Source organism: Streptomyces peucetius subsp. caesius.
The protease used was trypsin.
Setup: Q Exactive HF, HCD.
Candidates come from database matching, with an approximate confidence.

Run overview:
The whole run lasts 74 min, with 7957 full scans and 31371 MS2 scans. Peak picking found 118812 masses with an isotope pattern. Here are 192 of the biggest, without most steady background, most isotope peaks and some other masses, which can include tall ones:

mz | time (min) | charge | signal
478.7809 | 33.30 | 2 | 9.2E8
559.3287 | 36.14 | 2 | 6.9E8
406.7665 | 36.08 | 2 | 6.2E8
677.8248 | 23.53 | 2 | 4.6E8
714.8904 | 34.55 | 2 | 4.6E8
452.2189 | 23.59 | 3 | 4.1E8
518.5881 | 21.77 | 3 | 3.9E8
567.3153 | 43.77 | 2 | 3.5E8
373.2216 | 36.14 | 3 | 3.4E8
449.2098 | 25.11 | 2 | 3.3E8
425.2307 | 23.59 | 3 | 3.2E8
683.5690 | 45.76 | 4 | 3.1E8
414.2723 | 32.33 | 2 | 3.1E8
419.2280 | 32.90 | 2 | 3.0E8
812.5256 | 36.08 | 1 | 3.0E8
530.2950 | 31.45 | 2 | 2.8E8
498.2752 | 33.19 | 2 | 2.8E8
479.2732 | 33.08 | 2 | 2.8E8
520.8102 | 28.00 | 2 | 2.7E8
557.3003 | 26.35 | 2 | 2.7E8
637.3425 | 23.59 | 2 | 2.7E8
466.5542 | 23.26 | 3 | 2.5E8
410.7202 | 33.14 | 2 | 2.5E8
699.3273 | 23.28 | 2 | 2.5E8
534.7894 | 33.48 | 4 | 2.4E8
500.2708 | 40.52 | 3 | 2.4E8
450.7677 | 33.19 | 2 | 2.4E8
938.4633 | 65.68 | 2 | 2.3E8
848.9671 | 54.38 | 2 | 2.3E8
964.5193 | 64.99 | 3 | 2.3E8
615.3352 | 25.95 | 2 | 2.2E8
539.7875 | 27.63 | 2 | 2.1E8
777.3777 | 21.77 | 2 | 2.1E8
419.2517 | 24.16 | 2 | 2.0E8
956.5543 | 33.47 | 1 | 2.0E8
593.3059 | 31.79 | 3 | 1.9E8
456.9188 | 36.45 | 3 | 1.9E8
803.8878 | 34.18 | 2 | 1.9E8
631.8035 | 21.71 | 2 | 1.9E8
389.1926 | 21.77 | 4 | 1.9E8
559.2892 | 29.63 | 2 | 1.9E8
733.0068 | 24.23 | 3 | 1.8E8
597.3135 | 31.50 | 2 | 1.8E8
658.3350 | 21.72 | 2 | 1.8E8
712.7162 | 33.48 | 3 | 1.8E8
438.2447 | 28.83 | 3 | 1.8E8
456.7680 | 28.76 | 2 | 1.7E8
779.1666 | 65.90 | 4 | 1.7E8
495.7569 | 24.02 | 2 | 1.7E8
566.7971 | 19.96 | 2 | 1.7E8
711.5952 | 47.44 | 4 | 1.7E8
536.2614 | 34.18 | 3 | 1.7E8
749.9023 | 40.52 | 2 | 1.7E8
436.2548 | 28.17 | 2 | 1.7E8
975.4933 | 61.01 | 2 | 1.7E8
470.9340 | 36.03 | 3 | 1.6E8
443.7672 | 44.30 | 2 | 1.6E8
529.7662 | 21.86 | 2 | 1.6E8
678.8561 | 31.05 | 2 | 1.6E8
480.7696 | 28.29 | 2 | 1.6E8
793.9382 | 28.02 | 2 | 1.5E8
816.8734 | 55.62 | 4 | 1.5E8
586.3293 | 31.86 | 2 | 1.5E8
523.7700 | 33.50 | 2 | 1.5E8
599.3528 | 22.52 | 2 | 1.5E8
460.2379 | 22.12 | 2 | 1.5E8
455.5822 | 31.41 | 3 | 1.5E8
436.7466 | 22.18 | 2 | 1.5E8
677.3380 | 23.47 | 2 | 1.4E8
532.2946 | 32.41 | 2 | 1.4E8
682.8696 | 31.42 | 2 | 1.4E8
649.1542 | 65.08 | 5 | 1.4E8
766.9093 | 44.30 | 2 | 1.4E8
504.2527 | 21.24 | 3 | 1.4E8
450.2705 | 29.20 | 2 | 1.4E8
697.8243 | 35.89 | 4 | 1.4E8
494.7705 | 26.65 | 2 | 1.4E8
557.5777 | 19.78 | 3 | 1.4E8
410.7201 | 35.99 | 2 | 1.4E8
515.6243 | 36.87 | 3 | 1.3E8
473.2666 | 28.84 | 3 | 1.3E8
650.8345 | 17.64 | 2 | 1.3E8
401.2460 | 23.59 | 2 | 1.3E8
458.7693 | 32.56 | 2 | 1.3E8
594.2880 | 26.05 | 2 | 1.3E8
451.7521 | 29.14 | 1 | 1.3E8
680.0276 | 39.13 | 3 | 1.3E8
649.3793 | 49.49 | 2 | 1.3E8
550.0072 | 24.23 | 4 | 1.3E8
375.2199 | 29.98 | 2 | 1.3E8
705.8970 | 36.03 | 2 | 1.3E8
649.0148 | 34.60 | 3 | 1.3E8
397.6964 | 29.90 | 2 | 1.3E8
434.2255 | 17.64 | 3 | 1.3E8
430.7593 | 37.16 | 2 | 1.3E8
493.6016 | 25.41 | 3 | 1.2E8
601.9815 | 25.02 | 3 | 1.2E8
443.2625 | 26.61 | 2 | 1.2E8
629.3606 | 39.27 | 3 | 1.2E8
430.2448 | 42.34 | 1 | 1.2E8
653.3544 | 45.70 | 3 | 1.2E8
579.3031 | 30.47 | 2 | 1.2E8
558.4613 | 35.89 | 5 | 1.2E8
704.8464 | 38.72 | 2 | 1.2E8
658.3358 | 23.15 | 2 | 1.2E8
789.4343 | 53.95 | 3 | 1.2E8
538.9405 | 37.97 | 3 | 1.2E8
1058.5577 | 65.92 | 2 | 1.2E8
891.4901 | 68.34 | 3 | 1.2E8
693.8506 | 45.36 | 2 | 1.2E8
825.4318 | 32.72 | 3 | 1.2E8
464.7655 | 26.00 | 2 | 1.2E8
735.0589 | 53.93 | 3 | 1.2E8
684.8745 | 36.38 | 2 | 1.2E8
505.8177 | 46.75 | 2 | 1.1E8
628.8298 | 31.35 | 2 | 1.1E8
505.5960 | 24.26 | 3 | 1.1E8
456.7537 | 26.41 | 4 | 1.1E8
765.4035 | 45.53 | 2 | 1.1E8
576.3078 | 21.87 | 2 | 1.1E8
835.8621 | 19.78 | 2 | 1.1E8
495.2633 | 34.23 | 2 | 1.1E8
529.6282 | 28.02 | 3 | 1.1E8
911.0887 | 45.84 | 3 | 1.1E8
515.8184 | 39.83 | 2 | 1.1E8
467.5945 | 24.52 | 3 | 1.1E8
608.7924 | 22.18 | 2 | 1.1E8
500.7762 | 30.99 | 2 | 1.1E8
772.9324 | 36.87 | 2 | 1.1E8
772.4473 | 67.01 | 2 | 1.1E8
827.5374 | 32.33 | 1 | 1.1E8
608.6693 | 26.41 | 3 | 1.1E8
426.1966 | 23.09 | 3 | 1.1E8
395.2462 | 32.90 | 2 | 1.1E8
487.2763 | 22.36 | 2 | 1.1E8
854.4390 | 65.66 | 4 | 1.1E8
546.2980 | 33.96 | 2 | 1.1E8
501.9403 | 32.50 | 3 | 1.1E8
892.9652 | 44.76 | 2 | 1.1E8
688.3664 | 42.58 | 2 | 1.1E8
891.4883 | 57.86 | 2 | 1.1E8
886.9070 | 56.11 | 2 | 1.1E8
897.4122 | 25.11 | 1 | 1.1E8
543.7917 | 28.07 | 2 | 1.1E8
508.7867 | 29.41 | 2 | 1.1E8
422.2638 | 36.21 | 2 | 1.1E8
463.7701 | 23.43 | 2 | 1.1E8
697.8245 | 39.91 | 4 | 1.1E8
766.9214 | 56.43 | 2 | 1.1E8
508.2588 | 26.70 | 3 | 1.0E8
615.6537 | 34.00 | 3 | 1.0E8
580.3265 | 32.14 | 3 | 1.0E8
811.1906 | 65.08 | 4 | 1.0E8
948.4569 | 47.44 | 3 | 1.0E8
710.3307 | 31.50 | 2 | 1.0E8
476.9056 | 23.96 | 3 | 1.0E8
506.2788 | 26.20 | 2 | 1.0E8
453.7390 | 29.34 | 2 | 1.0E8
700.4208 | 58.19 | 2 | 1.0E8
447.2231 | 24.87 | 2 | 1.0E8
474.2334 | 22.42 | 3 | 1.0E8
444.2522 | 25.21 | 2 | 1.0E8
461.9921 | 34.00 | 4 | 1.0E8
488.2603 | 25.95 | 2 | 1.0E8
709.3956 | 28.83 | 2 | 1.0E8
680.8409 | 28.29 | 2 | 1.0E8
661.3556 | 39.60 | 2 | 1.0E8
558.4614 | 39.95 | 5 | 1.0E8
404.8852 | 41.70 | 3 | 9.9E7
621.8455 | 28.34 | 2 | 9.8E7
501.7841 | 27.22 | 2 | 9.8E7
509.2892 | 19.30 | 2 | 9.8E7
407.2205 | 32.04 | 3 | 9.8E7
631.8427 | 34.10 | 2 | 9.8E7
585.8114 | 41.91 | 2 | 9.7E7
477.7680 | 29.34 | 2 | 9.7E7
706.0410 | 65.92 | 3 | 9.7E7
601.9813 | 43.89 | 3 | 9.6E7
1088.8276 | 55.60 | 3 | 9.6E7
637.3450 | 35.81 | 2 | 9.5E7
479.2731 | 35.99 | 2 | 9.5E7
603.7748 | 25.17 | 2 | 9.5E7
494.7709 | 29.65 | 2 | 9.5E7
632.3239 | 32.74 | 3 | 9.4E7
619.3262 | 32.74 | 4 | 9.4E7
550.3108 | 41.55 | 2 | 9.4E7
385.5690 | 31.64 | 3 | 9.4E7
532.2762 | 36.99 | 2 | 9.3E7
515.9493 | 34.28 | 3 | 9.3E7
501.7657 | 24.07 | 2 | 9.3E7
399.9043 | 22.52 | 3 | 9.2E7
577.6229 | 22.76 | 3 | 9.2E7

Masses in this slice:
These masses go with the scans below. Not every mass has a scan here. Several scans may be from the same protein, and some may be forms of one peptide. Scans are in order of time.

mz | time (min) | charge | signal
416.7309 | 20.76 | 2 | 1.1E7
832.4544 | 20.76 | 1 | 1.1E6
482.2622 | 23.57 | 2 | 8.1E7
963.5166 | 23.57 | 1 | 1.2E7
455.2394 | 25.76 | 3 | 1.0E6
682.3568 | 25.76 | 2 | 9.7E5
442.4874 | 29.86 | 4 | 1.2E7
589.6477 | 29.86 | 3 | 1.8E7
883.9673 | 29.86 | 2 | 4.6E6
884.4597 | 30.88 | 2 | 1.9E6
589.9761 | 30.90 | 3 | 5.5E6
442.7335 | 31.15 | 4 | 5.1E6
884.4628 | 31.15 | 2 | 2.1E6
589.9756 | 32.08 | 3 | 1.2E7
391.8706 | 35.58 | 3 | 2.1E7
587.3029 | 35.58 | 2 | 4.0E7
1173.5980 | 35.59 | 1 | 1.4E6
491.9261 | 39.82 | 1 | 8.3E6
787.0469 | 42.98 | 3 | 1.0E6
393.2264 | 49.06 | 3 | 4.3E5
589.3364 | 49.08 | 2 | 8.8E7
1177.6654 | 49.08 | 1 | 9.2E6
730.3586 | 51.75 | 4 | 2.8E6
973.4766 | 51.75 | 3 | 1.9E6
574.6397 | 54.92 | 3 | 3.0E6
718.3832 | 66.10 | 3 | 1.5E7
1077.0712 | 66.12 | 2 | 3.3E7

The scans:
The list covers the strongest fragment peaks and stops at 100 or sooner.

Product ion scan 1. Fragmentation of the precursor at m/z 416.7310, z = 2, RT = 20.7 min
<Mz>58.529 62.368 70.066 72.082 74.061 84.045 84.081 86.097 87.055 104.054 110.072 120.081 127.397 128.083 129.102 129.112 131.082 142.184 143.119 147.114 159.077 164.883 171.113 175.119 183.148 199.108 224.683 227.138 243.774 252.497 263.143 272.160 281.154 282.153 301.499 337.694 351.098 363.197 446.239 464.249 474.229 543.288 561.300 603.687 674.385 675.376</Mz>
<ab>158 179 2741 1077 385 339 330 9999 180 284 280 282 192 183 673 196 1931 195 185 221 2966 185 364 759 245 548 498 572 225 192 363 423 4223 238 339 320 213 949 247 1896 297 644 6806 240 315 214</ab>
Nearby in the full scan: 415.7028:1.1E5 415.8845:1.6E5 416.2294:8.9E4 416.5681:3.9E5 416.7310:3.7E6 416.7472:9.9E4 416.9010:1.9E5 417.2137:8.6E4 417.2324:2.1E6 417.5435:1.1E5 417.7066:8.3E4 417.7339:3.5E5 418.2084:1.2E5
Peak annotations:
y1 +R	175.119
y3 +TS	363.197
y4 +T	464.249
y5 +P	561.300
y5^2+	281.154
y6 +L	674.385
y6^2+	337.694
b2 +SA	159.077
b3 +L	272.160
y4-18	446.239
y5-18	543.288
a2	131.082
internal-PT-28	171.113
internal-PT	199.108
imm. P	70.066
imm. T	74.061
imm. L/I	86.097
imm. R	129.112
Best match: SALPTTSR, 0.99

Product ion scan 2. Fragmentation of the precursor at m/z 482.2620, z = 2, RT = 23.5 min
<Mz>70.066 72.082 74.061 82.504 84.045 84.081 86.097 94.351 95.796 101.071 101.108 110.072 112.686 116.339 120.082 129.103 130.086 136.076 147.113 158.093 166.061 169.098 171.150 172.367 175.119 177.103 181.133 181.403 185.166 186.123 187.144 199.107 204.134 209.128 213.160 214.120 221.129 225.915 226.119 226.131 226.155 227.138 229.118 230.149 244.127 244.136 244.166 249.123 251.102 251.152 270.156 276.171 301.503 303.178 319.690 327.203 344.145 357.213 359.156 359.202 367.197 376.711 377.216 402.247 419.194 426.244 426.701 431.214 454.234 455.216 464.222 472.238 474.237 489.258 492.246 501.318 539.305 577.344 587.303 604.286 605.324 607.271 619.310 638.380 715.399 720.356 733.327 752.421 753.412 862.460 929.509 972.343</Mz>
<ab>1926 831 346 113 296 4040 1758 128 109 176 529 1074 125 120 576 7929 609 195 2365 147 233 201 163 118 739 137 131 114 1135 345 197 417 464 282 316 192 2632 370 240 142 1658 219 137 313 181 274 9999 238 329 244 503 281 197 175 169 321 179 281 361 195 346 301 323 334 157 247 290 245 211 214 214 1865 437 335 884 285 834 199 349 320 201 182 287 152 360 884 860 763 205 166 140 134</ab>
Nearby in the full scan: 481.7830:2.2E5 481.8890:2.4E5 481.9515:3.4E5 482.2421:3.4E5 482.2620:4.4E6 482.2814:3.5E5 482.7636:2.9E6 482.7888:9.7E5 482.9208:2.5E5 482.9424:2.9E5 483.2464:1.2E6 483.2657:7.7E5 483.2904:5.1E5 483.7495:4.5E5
Peak annotations:
y1 +K	147.113
y2 +P	244.166
y5 +DID	587.303
y6 +K	715.399
y7 +F	862.460
b2 +TF	249.123
b3 +K	377.216
b4 +D	492.246
b5 +I	605.324
b6 +D	720.356
y1-18	129.103
y1-17	130.086
y2-18	226.155
y2-17	227.138
b3-18	359.202
b4-18	474.237
a1	74.061
a2	221.129
internal-DI	229.118
internal-KD	244.127
internal-FK	276.171
internal-DID	344.145
internal-KDI	357.213
internal-KDID	472.238
imm. P	70.066
imm. K-17	84.081
imm. L/I	86.097
imm. K	101.108
imm. F	120.082
Best match: TFKDIDPK, 0.99

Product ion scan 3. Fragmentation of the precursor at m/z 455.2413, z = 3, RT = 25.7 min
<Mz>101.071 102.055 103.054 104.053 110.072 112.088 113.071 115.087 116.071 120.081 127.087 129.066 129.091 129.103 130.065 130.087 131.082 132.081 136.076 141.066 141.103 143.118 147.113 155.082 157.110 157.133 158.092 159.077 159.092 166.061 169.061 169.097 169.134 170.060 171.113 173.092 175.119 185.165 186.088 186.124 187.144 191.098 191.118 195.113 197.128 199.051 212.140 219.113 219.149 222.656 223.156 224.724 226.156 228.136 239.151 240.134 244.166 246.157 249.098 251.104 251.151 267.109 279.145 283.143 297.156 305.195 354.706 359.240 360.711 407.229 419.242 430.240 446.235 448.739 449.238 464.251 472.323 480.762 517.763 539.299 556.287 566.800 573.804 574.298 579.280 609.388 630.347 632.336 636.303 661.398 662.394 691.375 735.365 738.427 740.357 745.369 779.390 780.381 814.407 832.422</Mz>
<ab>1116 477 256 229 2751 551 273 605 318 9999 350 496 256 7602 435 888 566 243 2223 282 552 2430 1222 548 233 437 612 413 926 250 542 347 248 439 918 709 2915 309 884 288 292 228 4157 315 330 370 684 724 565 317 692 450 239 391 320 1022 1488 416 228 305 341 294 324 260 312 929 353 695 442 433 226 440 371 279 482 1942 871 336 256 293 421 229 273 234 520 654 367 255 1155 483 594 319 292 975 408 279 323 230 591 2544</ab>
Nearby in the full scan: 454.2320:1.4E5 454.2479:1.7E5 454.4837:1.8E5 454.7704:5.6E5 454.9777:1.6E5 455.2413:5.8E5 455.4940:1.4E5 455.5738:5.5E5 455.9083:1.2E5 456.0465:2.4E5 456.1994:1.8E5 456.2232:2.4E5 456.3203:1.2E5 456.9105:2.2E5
Peak annotations:
y1 +K	147.113
y3 +PY	407.229
y4 +G	464.251
y5 +N[Deamidated]	579.280
y6 +G	636.303
y7 +V	735.365
y8 +P	832.422
y9^2+ +K	480.762
b2 +AF	219.113
y1-18	129.103
y1-17	130.087
a2	191.118
prec-18^3+	449.238
imm. Q	101.071
imm. F	120.081
imm. Y	136.076
Best match: AFGQKPVGN[Deamidated]GPYK, 0.95

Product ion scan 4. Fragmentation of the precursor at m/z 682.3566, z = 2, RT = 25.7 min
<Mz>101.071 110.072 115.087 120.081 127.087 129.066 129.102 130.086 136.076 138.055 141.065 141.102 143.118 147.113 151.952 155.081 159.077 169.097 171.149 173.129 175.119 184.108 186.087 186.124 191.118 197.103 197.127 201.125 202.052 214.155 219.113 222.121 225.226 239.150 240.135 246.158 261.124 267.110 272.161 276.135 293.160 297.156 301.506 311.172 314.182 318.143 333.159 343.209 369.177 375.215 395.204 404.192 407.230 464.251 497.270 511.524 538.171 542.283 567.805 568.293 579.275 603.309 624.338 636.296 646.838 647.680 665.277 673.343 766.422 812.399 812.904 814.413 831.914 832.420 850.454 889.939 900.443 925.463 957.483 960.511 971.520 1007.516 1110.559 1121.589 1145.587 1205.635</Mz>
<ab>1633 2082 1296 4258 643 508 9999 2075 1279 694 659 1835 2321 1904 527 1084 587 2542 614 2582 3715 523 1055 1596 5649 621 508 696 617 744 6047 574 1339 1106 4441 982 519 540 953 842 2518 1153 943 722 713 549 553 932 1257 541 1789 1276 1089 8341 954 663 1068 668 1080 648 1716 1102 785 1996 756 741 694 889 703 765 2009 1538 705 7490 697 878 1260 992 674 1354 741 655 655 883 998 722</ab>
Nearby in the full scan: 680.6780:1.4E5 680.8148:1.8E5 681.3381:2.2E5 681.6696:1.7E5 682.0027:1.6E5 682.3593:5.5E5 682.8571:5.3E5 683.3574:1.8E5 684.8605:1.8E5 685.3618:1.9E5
The same neutral mass as scan 3, in a different charge state and at about the same time. Shared peaks include that scan's b2, y1, y3, y4, y5, y6 and y8.
Peak annotations:
y1 +K	147.113
y3 +PY	407.230
y4 +G	464.251
y5 +N[Deamidated]	579.275
y6 +G	636.296
y8 +PV	832.420
y9 +K	960.511
y11 +GQ	1145.587
y12^2+ +F	646.838
b2 +AF	219.113
b3 +G	276.135
b4 +Q	404.192
b9	900.443
b10 +G	957.483
y1-18	129.102
y1-17	130.086
a2	191.118
prec-18^2+	673.343
internal-GQK	314.182
internal-GPY	318.143
internal-PVGN[Deamidated]	369.177
imm. Q	101.071
imm. F	120.081
imm. Y	136.076
Best match: AFGQKPVGN[Deamidated]GPYK, 0.99

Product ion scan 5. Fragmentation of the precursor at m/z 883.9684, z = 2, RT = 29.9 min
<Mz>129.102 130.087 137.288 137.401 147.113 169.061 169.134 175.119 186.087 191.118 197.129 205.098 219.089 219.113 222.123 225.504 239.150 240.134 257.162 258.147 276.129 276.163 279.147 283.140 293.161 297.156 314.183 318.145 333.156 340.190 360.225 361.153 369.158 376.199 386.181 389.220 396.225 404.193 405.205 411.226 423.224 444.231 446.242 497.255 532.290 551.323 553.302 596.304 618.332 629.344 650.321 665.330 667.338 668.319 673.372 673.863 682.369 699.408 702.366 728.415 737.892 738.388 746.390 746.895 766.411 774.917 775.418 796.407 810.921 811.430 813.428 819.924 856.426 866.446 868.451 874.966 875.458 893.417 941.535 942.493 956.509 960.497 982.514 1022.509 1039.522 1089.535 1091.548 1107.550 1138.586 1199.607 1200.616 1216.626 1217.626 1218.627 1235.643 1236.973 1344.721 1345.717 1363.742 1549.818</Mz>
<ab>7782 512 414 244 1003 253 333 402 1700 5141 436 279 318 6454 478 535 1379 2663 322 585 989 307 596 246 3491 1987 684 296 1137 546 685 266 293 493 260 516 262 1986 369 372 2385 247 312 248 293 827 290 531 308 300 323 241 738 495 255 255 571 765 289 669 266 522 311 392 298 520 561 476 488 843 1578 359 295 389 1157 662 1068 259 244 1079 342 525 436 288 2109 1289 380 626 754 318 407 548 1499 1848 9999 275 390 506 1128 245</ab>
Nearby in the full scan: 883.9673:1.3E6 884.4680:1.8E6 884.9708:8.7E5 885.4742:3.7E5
Compared with scan 3, this peptide measures about 403.22 Da heavier. The peaks in common include scan 3's b2 and y1. Shifted by that mass, divided by the ion's charge: scan 3's y5 to 982.514 (y8 here), y6 to 1039.522 (y9 here), y7 to 1138.586 (y10 here), y8 to 1235.643 (y11 here), y9^2+ to 682.369 (y12^2+ here).
Peak annotations:
y1 +K	147.113
y3 +FE	423.224
y4 +K	551.323
y6 +PY	811.430
y7 +G	868.451
y8 +N	982.514
y9 +G	1039.522
y10 +V	1138.586
y11 +P	1235.643
y11^2+	618.332
y12 +K	1363.742
y12^2+	682.369
y14^2+ +GQ	774.917
b2 +AF	219.113
b3 +G	276.129
b4 +Q	404.193
b5 +K	532.290
b6 +P	629.344
b7 +V	728.415
b10 +GNG	956.509
b12 +PY	1216.626
b13 +K	1344.721
b14^2+ +F	746.390
b15^2+ +E	810.921
y1-18	129.102
y1-17	130.087
y2-18	258.147
y3-18	405.205
y9-17	1022.509
y11-18	1217.626
y11-17	1218.627
y12-18	1345.717
y12-18^2+	673.372
y12-17^2+	673.863
y14-17^2+	766.411
b4-18	386.181
b12-17	1199.607
b14-17^2+	737.892
a2	191.118
a4	376.199
prec-18^2+	874.966
prec-17^2+	875.458
internal-PV-28	169.134
internal-GQ	186.087
internal-PV	197.129
internal-FG	205.098
internal-QK	257.162
internal-GQK	314.183
internal-GPY	318.145
internal-FGQ	333.156
internal-PYK	389.220
internal-GPYK	446.242
internal-PYKFE	665.330
b14^2+ iso1	746.895
y14^2+ iso1	775.418
b12-17 iso1	1200.616
Best match: AFGQKPVGNGPYKFEK, 0.99

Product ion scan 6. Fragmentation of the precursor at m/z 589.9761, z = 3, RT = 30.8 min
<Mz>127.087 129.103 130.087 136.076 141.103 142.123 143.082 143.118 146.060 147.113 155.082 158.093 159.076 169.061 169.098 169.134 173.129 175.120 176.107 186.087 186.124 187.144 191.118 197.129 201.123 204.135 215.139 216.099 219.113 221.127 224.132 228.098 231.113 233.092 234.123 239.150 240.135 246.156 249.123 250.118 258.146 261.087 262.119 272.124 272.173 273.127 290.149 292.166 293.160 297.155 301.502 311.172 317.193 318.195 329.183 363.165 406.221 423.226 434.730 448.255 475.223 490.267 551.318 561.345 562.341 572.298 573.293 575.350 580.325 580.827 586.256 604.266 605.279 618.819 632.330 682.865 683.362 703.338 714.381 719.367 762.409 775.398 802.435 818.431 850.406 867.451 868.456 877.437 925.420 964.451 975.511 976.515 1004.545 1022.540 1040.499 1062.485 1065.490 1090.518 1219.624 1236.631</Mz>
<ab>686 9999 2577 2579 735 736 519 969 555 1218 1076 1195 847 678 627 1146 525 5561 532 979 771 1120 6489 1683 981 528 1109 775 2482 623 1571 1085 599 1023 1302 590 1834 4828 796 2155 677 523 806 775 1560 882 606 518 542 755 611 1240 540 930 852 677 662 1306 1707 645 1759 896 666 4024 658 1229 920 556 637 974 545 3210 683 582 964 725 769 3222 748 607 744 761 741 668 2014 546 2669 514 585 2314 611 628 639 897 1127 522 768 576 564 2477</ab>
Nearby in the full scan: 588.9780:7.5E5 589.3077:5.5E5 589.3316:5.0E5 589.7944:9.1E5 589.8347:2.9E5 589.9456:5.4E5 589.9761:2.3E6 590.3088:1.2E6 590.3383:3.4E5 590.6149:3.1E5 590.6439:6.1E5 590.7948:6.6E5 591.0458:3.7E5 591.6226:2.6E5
Relative to scan 5, this peptide measures about 0.98 Da heavier. Shared peaks include that scan's b2, y1, y3, y4 and y7. Moved by the same mass, divided by the ion's charge: that scan's y9 to 1040.499, y11 to 1236.631, y11^2+ to 618.819, y12^2+ to 682.865, y14^2+ to 775.398.
Peak annotations:
y1 +K	147.113
y3 +FE	423.226
y4 +K	551.318
y5 +Y	714.381
y6^2+ +P	406.221
y7 +G	868.456
y7^2+	434.730
y9 +GN[Deamidated]	1040.499
y11 +PV	1236.631
y11^2+	618.819
y12^2+ +K	682.865
y14^2+ +GQ	775.398
b2 +AF	219.113
y1-18	129.103
y1-17	130.087
y2-18	258.146
a2	191.118
internal-VGN[Deamidated]	272.124
imm. Y	136.076
y12^2+ iso1	683.362
Best match: AFGQKPVGN[Deamidated]GPYKFEK, 0.98

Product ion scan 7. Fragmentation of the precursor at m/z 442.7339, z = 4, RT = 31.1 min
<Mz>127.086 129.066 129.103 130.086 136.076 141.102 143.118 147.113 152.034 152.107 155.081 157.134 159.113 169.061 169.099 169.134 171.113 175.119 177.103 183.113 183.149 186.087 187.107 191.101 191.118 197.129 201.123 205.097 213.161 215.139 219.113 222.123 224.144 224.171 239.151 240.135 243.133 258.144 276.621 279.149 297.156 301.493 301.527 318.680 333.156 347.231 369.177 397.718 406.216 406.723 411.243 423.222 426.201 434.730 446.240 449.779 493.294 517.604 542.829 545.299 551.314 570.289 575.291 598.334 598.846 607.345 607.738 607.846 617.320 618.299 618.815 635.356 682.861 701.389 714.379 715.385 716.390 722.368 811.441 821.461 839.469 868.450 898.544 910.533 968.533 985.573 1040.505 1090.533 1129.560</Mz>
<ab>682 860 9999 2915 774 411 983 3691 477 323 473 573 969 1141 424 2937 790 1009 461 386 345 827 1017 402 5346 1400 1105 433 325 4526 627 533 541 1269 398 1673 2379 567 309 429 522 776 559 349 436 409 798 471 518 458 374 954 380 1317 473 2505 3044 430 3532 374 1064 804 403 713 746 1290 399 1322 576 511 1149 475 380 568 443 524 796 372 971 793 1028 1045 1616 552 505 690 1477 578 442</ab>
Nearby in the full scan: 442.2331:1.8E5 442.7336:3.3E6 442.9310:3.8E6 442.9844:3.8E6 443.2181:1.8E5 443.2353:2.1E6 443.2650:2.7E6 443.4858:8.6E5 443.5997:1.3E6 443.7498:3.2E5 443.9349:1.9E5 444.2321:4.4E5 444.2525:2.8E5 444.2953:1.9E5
Same neutral mass as scan 6, at another charge and at about the same time. Recurring here: scan 6's y4, y5, y6^2+, y7, y7^2+, y9, y11^2+ and y12^2+.
Peak annotations:
y1 +K	147.113
y3 +FE	423.222
y4 +K	551.314
y5 +Y	714.379
y6 +P	811.441
y6^2+	406.216
y7 +G	868.450
y7^2+	434.730
y9 +GN[Deamidated]	1040.505
y10^2+ +V	570.289
y11^2+ +P	618.815
y12^2+ +K	682.861
b2 +AF	219.113
y1-18	129.103
y1-17	130.086
y2-18	258.144
a2	191.118
internal-FGQ	333.156
internal-PVGN[Deamidated]	369.177
internal-GPYK	446.240
imm. Y	136.076
Best match: AFGQKPVGN[Deamidated]GPYKFEK, 0.98

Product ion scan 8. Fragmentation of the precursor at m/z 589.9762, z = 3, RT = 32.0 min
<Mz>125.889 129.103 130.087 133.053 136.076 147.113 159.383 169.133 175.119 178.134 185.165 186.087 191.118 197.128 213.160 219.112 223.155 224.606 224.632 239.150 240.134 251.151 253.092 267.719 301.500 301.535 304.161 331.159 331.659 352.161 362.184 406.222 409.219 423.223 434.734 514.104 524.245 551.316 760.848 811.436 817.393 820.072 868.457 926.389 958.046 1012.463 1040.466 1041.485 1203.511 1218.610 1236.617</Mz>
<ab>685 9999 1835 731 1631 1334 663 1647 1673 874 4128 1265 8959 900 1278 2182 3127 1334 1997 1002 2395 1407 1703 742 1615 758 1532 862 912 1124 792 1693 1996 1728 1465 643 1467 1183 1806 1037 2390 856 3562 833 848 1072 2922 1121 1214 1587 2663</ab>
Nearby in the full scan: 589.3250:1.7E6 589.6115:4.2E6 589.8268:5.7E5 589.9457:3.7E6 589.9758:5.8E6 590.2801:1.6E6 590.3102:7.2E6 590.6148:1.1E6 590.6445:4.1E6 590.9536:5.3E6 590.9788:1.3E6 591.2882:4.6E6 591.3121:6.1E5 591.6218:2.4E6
The same neutral mass as scan 7, at another charge. The peaks in common include that scan's b2, y1, y3, y4, y6, y6^2+, y7 and y7^2+.
Peak annotations:
y1 +K	147.113
y3 +FE	423.223
y4 +K	551.316
y6 +PY	811.436
y6^2+	406.222
y7 +G	868.457
y7^2+	434.734
y11	1236.617
b2 +AF	219.112
y1-18	129.103
y1-17	130.087
y11-18	1218.610
a2	191.118
imm. Y	136.076
Best match: AFGQKPVGN[Deamidated]GPYKFEK, 0.75

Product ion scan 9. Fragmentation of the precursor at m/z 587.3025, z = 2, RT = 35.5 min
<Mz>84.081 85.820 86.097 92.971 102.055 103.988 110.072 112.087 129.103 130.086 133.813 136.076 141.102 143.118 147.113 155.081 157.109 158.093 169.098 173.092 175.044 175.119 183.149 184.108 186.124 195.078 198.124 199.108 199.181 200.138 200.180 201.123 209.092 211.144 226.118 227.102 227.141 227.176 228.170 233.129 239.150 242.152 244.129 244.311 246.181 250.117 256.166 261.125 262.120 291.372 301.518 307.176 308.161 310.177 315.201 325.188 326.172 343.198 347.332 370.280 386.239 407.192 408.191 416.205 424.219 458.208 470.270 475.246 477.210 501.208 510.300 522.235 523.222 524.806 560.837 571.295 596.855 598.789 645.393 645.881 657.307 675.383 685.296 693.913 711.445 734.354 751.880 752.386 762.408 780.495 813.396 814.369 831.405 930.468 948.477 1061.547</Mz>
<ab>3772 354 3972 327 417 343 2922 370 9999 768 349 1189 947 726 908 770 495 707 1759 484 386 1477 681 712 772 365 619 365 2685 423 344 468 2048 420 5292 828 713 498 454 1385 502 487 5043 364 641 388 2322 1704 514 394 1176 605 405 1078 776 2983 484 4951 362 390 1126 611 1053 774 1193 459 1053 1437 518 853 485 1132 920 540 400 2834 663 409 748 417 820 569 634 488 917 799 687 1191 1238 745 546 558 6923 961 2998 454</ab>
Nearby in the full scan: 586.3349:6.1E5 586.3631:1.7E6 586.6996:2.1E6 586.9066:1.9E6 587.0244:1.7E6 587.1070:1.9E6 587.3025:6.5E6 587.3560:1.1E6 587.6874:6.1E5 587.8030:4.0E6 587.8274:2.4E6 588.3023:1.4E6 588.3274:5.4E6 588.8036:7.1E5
Peak annotations:
y1 +K	147.113
y2 +Y	310.177
y3 +N	424.219
y5 +YF	734.354
y6 +P	831.405
y6^2+	416.205
y7 +V	930.468
b2 +DK	244.129
b3 +V	343.198
y1-18	129.103
y1-17	130.086
y3-17	407.192
y6-17	814.369
b2-18	226.118
b2-17	227.102
b3-18	325.188
b3-17	326.172
a3	315.201
internal-PYF	408.191
internal-PYFN	522.235
internal-PYFNY	685.296
imm. K-17	84.081
imm. Y	136.076
Best match: DKVPYFNYK, 0.99

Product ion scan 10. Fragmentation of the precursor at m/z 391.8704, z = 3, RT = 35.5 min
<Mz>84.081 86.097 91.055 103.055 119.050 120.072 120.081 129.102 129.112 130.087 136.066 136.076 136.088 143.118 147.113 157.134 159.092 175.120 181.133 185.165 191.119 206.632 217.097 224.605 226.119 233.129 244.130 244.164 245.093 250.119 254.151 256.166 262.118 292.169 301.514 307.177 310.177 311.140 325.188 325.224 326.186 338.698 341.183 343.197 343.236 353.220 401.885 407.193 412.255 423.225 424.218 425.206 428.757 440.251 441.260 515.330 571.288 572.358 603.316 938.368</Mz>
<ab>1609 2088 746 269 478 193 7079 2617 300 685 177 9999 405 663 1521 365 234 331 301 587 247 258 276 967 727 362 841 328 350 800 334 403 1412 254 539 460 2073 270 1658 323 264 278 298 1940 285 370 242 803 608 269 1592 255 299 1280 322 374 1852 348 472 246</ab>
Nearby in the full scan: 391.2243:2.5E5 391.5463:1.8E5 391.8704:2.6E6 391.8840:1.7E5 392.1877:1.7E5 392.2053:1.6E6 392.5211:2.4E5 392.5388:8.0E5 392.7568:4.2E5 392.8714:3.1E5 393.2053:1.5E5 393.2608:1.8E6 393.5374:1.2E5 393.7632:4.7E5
The same neutral mass as scan 9, in a different charge state and at about the same time. Recurring here: that scan's b2, b3, y1, y2 and y3.
Peak annotations:
y1 +K	147.113
y2 +Y	310.177
y3 +N	424.218
y4 +F	571.288
b2 +DK	244.130
b3 +V	343.197
b4 +P	440.251
b5 +Y	603.316
y1-18	129.102
y1-17	130.087
y2-18	292.169
y3-17	407.193
b2-18	226.119
b3-18	325.188
b4-17	423.225
a4	412.255
internal-FN	262.118
internal-YF	311.140
internal-KVP	325.224
imm. K-17	84.081
imm. F	120.081
imm. Y	136.076
Best match: DKVPYFNYK, 0.99

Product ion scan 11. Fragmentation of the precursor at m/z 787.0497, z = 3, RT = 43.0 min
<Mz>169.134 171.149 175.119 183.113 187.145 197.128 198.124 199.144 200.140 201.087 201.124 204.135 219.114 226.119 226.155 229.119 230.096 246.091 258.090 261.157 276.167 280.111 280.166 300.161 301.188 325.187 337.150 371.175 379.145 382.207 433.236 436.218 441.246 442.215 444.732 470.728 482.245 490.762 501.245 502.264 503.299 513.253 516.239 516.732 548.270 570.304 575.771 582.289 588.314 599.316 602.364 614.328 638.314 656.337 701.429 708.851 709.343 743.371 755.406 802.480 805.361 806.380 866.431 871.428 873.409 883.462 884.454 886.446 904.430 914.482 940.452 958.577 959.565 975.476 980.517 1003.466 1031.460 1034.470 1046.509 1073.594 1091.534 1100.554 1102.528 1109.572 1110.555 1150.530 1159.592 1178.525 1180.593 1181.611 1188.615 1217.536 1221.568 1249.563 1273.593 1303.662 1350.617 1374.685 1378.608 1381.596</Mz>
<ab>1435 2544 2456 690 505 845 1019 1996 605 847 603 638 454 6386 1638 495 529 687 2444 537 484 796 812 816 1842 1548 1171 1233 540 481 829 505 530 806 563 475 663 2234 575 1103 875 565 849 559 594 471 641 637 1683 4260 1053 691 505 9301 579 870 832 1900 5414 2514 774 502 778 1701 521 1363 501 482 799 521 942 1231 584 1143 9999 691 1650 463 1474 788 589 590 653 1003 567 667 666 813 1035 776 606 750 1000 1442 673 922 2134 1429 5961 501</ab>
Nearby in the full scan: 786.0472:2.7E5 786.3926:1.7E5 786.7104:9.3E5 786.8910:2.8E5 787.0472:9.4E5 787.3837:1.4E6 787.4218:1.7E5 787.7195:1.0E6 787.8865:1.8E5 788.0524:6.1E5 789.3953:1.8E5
Peak annotations:
y1 +R	175.119
y4 +PTE	502.264
y5 +P	599.316
y5^2+	300.161
y6 +G	656.337
y7 +V	755.406
y8 +Q	883.462
y9 +P	980.517
y9^2+	490.762
y11 +AE	1180.593
b5	501.245
b6 +L	614.328
b7 +E	743.371
b8 +Q	871.428
b8^2+	436.218
b9 +C[Carbamidomethyl]	1031.460
b10 +F	1178.525
b11 +A	1249.563
b12 +E	1378.608
y5-17	582.289
y8-17	866.431
y8-18^2+	433.236
y9-17^2+	482.245
a9	1003.466
a10	1150.530
a11	1221.568
a12	1350.617
internal-PQ-28	198.124
internal-AE	201.087
internal-FA	219.114
internal-PQ	226.119
internal-PQV	325.187
internal-C[Carbamidomethyl]FA	379.145
internal-PQVG	382.207
Best match: SAADRLEQC[Carbamidomethyl]FAEPQVGPPTER selected as M+1, 0.99

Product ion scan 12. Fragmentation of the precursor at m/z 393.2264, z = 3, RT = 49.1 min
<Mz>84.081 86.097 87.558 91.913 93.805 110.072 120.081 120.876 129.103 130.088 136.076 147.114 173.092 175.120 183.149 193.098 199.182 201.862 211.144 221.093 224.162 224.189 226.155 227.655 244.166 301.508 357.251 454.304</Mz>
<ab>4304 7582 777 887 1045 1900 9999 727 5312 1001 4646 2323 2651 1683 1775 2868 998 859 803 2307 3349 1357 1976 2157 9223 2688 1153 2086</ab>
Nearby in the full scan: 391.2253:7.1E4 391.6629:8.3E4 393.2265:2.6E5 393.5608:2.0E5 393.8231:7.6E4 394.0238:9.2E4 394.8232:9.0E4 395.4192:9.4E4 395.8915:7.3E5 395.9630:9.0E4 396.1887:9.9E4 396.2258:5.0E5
Peak annotations:
y1 +K	147.114
y2 +P	244.166
y3 +L	357.251
y4 +P	454.304
y4^2+	227.655
y1-18	129.103
y1-17	130.088
y2-18	226.155
internal-AT	173.092
internal-PL-28	183.149
internal-GY-28	193.098
internal-PL	211.144
internal-GY	221.093
imm. K-17	84.081
imm. L/I	86.097
imm. F	120.081
imm. Y	136.076
Best match: LGYATFAPLPK, 0.90

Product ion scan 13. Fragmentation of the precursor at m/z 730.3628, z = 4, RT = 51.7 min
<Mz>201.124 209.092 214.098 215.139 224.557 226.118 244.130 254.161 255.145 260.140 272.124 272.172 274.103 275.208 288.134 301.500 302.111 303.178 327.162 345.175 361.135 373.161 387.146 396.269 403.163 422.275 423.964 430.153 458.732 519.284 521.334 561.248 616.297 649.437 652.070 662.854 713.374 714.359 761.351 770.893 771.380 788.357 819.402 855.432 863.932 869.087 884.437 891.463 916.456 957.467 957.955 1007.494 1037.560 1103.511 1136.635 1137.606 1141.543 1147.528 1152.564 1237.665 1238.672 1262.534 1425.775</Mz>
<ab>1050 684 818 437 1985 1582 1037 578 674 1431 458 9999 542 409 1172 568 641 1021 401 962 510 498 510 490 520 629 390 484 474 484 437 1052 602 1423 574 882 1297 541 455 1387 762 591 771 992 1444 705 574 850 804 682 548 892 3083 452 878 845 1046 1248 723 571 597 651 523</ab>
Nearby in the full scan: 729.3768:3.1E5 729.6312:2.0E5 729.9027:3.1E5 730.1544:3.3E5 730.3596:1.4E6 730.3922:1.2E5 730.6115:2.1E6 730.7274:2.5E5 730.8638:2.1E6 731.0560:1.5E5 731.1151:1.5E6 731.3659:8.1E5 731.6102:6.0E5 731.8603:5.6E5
Peak annotations:
y2 +KK	275.208
y3 +F	422.275
y5 +KV	649.437
y9	1037.560
y9^2+	519.284
y10 +V	1136.635
y11 +T	1237.665
y12^2+ +S	662.854
y13 +T	1425.775
y13^2+	713.374
y14^2+ +D	770.893
y15^2+ +W	863.932
y17^2+ +TW	1007.494
b6	561.248
y15-17^2+	855.432
b5-18	430.153
internal-VGS-18	226.118
internal-VGS	244.130
internal-SGE	274.103
internal-SGTV	345.175
internal-SSGE	361.135
y11 iso1	1238.672
Best match: SSSGELSGTVTWWDTSTVGSEDKVFKK, 0.90

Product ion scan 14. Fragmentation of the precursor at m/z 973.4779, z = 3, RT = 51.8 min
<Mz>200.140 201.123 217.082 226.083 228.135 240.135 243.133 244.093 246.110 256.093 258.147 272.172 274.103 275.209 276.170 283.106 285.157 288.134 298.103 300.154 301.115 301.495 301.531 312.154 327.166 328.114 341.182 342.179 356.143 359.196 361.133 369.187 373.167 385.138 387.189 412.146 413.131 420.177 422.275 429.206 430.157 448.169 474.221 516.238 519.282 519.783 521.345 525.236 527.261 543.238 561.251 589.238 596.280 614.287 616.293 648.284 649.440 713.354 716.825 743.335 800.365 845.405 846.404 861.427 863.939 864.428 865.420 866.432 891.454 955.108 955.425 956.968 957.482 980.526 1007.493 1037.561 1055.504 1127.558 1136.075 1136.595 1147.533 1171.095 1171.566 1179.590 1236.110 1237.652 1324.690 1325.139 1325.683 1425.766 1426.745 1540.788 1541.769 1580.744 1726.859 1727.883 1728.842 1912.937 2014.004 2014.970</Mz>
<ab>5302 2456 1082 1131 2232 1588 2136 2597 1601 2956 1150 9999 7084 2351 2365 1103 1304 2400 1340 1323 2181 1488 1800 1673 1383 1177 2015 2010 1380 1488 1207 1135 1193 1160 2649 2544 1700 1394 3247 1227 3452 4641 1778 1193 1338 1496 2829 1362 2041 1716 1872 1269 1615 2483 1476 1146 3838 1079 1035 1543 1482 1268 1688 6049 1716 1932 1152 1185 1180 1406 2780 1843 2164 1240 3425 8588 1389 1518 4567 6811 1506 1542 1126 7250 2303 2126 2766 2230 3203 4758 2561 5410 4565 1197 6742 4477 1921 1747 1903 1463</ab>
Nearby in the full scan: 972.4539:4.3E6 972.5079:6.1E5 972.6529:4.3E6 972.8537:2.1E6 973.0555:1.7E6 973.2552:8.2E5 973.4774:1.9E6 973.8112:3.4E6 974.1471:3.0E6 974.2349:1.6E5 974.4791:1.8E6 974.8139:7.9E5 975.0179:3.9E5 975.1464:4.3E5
Same neutral mass as scan 13, in a different charge state and at about the same time. The peaks in common include that scan's y2, y3, y5, y9, y9^2+, y13, y15^2+ and y17^2+.
Peak annotations:
y2 +KK	275.209
y3 +F	422.275
y4 +V	521.345
y5 +K	649.440
y8 +SED	980.526
y9 +G	1037.561
y9^2+	519.282
y12 +STV	1324.690
y13 +T	1425.766
y14 +D	1540.788
y15 +W	1726.859
y15^2+	863.939
y16 +W	1912.937
y16^2+	956.968
y17 +T	2014.004
y17^2+	1007.493
y20^2+ +GTV	1136.075
y21^2+ +S	1179.590
y22^2+ +L	1236.110
b5	448.169
b6 +L	561.251
b7 +S	648.284
y20-17^2+	1127.558
b3-18	244.093
b4-18	301.115
b5-18	430.157
b6-18	543.238
internal-LSG-18	240.135
internal-SGT	246.110
internal-SGE-18	256.093
internal-LSG	258.147
internal-SGE	274.103
internal-GEL	300.154
internal-SSGE	361.133
internal-SGEL	387.189
internal-TWWD	589.238
y9^2+ iso1	519.783
y12 iso1	1325.683
Best match: SSSGELSGTVTWWDTSTVGSEDKVFKK, 0.99

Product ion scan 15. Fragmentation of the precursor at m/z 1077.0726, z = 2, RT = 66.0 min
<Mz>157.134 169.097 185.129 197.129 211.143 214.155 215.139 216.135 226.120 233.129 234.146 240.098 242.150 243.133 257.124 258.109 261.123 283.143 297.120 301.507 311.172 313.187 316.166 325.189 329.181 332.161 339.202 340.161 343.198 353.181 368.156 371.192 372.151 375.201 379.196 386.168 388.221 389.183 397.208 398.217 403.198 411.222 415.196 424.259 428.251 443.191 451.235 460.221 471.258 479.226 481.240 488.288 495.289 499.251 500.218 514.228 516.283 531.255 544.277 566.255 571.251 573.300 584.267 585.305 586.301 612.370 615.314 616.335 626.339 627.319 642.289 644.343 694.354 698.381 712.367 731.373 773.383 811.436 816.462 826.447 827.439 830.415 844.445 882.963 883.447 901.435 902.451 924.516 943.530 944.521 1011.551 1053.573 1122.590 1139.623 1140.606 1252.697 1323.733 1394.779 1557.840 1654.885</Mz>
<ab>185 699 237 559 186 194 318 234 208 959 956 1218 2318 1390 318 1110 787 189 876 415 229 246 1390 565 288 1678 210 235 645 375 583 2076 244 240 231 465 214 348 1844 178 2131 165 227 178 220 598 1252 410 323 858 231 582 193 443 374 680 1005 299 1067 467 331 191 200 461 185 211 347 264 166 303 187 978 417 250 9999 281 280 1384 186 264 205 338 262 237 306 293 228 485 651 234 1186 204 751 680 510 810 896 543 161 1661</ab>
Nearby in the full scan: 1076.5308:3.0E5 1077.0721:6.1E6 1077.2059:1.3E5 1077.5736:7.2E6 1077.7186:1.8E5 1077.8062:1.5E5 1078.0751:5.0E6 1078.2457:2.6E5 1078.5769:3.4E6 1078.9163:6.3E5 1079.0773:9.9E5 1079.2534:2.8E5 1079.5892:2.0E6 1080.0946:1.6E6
Peak annotations:
y2 +SK	234.146
y3 +Y	397.208
y4 +F	544.277
y5 +A	615.314
y6 +P	712.367
y7 +V	811.436
y8 +L	924.516
y9 +S	1011.551
y10 +Q	1139.623
y11 +I	1252.697
y12 +A	1323.733
y13 +A	1394.779
y14 +Y	1557.840
y15 +P	1654.885
b3 +GAI	242.150
b4 +E	371.192
b5 +Q	499.251
b9	901.435
y2-18	216.135
y3-18	379.196
y6-18	694.354
y10-17	1122.590
y16-18^2+	882.963
b4-18	353.181
b5-18	481.240
a3	214.155
a4	343.198
a5	471.258
internal-AI-28	157.134
internal-PA	169.097
internal-AI	185.129
internal-VP	197.129
internal-IE-28	215.139
internal-QP	226.120
internal-PY-28	233.129
internal-EQ-18	240.098
internal-IE	243.133
internal-EQ	258.109
internal-PY	261.123
internal-IQS-18	311.172
internal-AIQ	313.187
internal-PAF	316.166
internal-IQS	329.181
internal-PYA	332.161
internal-QPY	389.183
internal-PYAA	403.198
internal-QSLV	428.251
internal-QPYA	460.221
internal-PAFY	479.226
internal-PYAAI	516.283
internal-PYAAIQ	644.343
Best match: GAIEQPYAAIQSLVPAFYSK, 0.99

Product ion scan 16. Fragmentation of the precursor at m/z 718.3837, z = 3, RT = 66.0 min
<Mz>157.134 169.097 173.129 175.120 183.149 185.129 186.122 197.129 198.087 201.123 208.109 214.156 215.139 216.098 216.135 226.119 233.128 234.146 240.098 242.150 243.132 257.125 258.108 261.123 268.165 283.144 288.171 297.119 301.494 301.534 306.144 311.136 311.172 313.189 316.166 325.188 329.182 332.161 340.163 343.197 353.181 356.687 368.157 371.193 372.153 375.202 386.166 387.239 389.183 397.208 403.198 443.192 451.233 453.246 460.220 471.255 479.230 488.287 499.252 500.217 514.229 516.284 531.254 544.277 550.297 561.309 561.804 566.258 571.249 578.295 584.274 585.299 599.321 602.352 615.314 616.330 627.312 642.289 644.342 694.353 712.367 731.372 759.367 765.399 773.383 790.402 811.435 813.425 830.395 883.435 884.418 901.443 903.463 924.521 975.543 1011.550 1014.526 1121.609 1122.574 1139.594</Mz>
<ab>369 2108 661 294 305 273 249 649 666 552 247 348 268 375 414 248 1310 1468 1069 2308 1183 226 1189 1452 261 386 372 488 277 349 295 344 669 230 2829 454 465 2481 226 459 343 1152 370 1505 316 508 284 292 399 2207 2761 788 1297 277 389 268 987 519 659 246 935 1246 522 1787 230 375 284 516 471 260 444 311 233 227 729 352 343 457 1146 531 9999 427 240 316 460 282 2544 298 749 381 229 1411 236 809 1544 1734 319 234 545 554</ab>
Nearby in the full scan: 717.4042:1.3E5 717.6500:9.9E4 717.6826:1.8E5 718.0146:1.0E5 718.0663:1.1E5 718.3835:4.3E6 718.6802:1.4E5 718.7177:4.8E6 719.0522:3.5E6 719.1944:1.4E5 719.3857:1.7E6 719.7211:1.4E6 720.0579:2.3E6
Same neutral mass as scan 15, at another charge and at about the same time. Recurring here: scan 15's y2, y3, y4, y5, y6, y7, y8 and y9.
Peak annotations:
y2 +SK	234.146
y3 +Y	397.208
y4 +F	544.277
y5 +A	615.314
y6 +P	712.367
y6^2+	356.687
y7 +V	811.435
y8 +L	924.521
y9 +S	1011.550
b3 +GAI	242.150
b4 +E	371.193
b5 +Q	499.252
b7 +PY	759.367
b9 +AA	901.443
b10 +I	1014.526
y2-18	216.135
y6-18	694.353
y10-18	1121.609
y10-17	1122.574
y10-18^2+	561.309
b4-18	353.181
b6-18	578.295
b9-18	883.435
b9-17	884.418
a3	214.156
a4	343.197
a5	471.255
a7	731.372
internal-AI-28	157.134
internal-PA	169.097
internal-SL-28	173.129
internal-AI	185.129
internal-VP	197.129
internal-QS-18	198.087
internal-SL	201.123
internal-IE-28	215.139
internal-QS	216.098
internal-QP	226.119
internal-PY-28	233.128
internal-EQ-18	240.098
internal-IE	243.132
internal-EQ	258.108
internal-PY	261.123
internal-VPA	268.165
internal-YAA	306.144
internal-IQS-18	311.172
internal-AIQ	313.189
internal-PAF	316.166
internal-IQS	329.182
internal-PYA	332.161
internal-QPY	389.183
internal-PYAA	403.198
internal-QPYA	460.220
internal-PAFY	479.230
internal-PYAAI	516.284
internal-PAFYS	566.258
internal-PYAAIQ	644.342
Best match: GAIEQPYAAIQSLVPAFYSK, 0.99

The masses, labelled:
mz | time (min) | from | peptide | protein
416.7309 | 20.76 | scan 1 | SALPTTSR | -
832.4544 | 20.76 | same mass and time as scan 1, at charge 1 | SALPTTSR | -
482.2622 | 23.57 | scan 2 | TFKDIDPK | ABC transporter substrate-binding protein (A0ABY6IDD0)
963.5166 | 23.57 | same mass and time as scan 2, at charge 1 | TFKDIDPK | ABC transporter substrate-binding protein (A0ABY6IDD0)
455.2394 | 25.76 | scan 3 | AFGQKPVGN[Deamidated]GPYK | ABC transporter substrate-binding protein (A0ABY6IDD0)
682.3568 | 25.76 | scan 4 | AFGQKPVGN[Deamidated]GPYK | ABC transporter substrate-binding protein (A0ABY6IDD0)
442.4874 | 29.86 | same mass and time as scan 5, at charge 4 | AFGQKPVGNGPYKFEK | ABC transporter substrate-binding protein (A0ABY6IDD0)
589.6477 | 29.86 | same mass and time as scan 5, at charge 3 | AFGQKPVGNGPYKFEK | ABC transporter substrate-binding protein (A0ABY6IDD0)
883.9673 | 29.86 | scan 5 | AFGQKPVGNGPYKFEK | ABC transporter substrate-binding protein (A0ABY6IDD0)
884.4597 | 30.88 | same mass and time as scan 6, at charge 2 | AFGQKPVGN[Deamidated]GPYKFEK | ABC transporter substrate-binding protein (A0ABY6IDD0)
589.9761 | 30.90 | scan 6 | AFGQKPVGN[Deamidated]GPYKFEK | ABC transporter substrate-binding protein (A0ABY6IDD0)
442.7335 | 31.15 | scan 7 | AFGQKPVGN[Deamidated]GPYKFEK | ABC transporter substrate-binding protein (A0ABY6IDD0)
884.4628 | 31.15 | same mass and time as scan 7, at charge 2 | AFGQKPVGN[Deamidated]GPYKFEK | ABC transporter substrate-binding protein (A0ABY6IDD0)
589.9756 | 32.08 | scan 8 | AFGQKPVGN[Deamidated]GPYKFEK (uncertain) | ABC transporter substrate-binding protein (A0ABY6IDD0), if the peptide is right
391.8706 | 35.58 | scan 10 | DKVPYFNYK | ABC transporter substrate-binding protein (A0ABY6IDD0)
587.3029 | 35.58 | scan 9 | DKVPYFNYK | ABC transporter substrate-binding protein (A0ABY6IDD0)
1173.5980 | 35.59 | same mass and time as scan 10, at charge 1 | DKVPYFNYK | ABC transporter substrate-binding protein (A0ABY6IDD0)
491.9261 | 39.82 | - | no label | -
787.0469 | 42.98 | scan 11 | SAADRLEQC[Carbamidomethyl]FAEPQVGPPTER selected as M+1 | -
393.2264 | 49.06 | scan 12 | LGYATFAPLPK | ABC transporter substrate-binding protein (A0ABY6IDD0)
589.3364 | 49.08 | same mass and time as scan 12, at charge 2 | LGYATFAPLPK | ABC transporter substrate-binding protein (A0ABY6IDD0)
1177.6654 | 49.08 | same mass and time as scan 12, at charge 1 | LGYATFAPLPK | ABC transporter substrate-binding protein (A0ABY6IDD0)
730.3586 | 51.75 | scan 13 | SSSGELSGTVTWWDTSTVGSEDKVFKK | -
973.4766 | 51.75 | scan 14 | SSSGELSGTVTWWDTSTVGSEDKVFKK | -
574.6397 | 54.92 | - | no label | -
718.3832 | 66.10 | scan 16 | GAIEQPYAAIQSLVPAFYSK | ABC transporter substrate-binding protein (A0ABY6IDD0)
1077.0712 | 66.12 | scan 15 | GAIEQPYAAIQSLVPAFYSK | ABC transporter substrate-binding protein (A0ABY6IDD0)

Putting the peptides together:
- Scans 2, 3, 4, 5, 6, 7, 9, 10, 12, 15 and 16: 6 peptides of ABC transporter substrate-binding protein (OGH68_23870, A0ABY6IDD0). These scans cover residues 179-198, 206-221 and 288-315 of its 538 residues. Scan 8 may belong here too.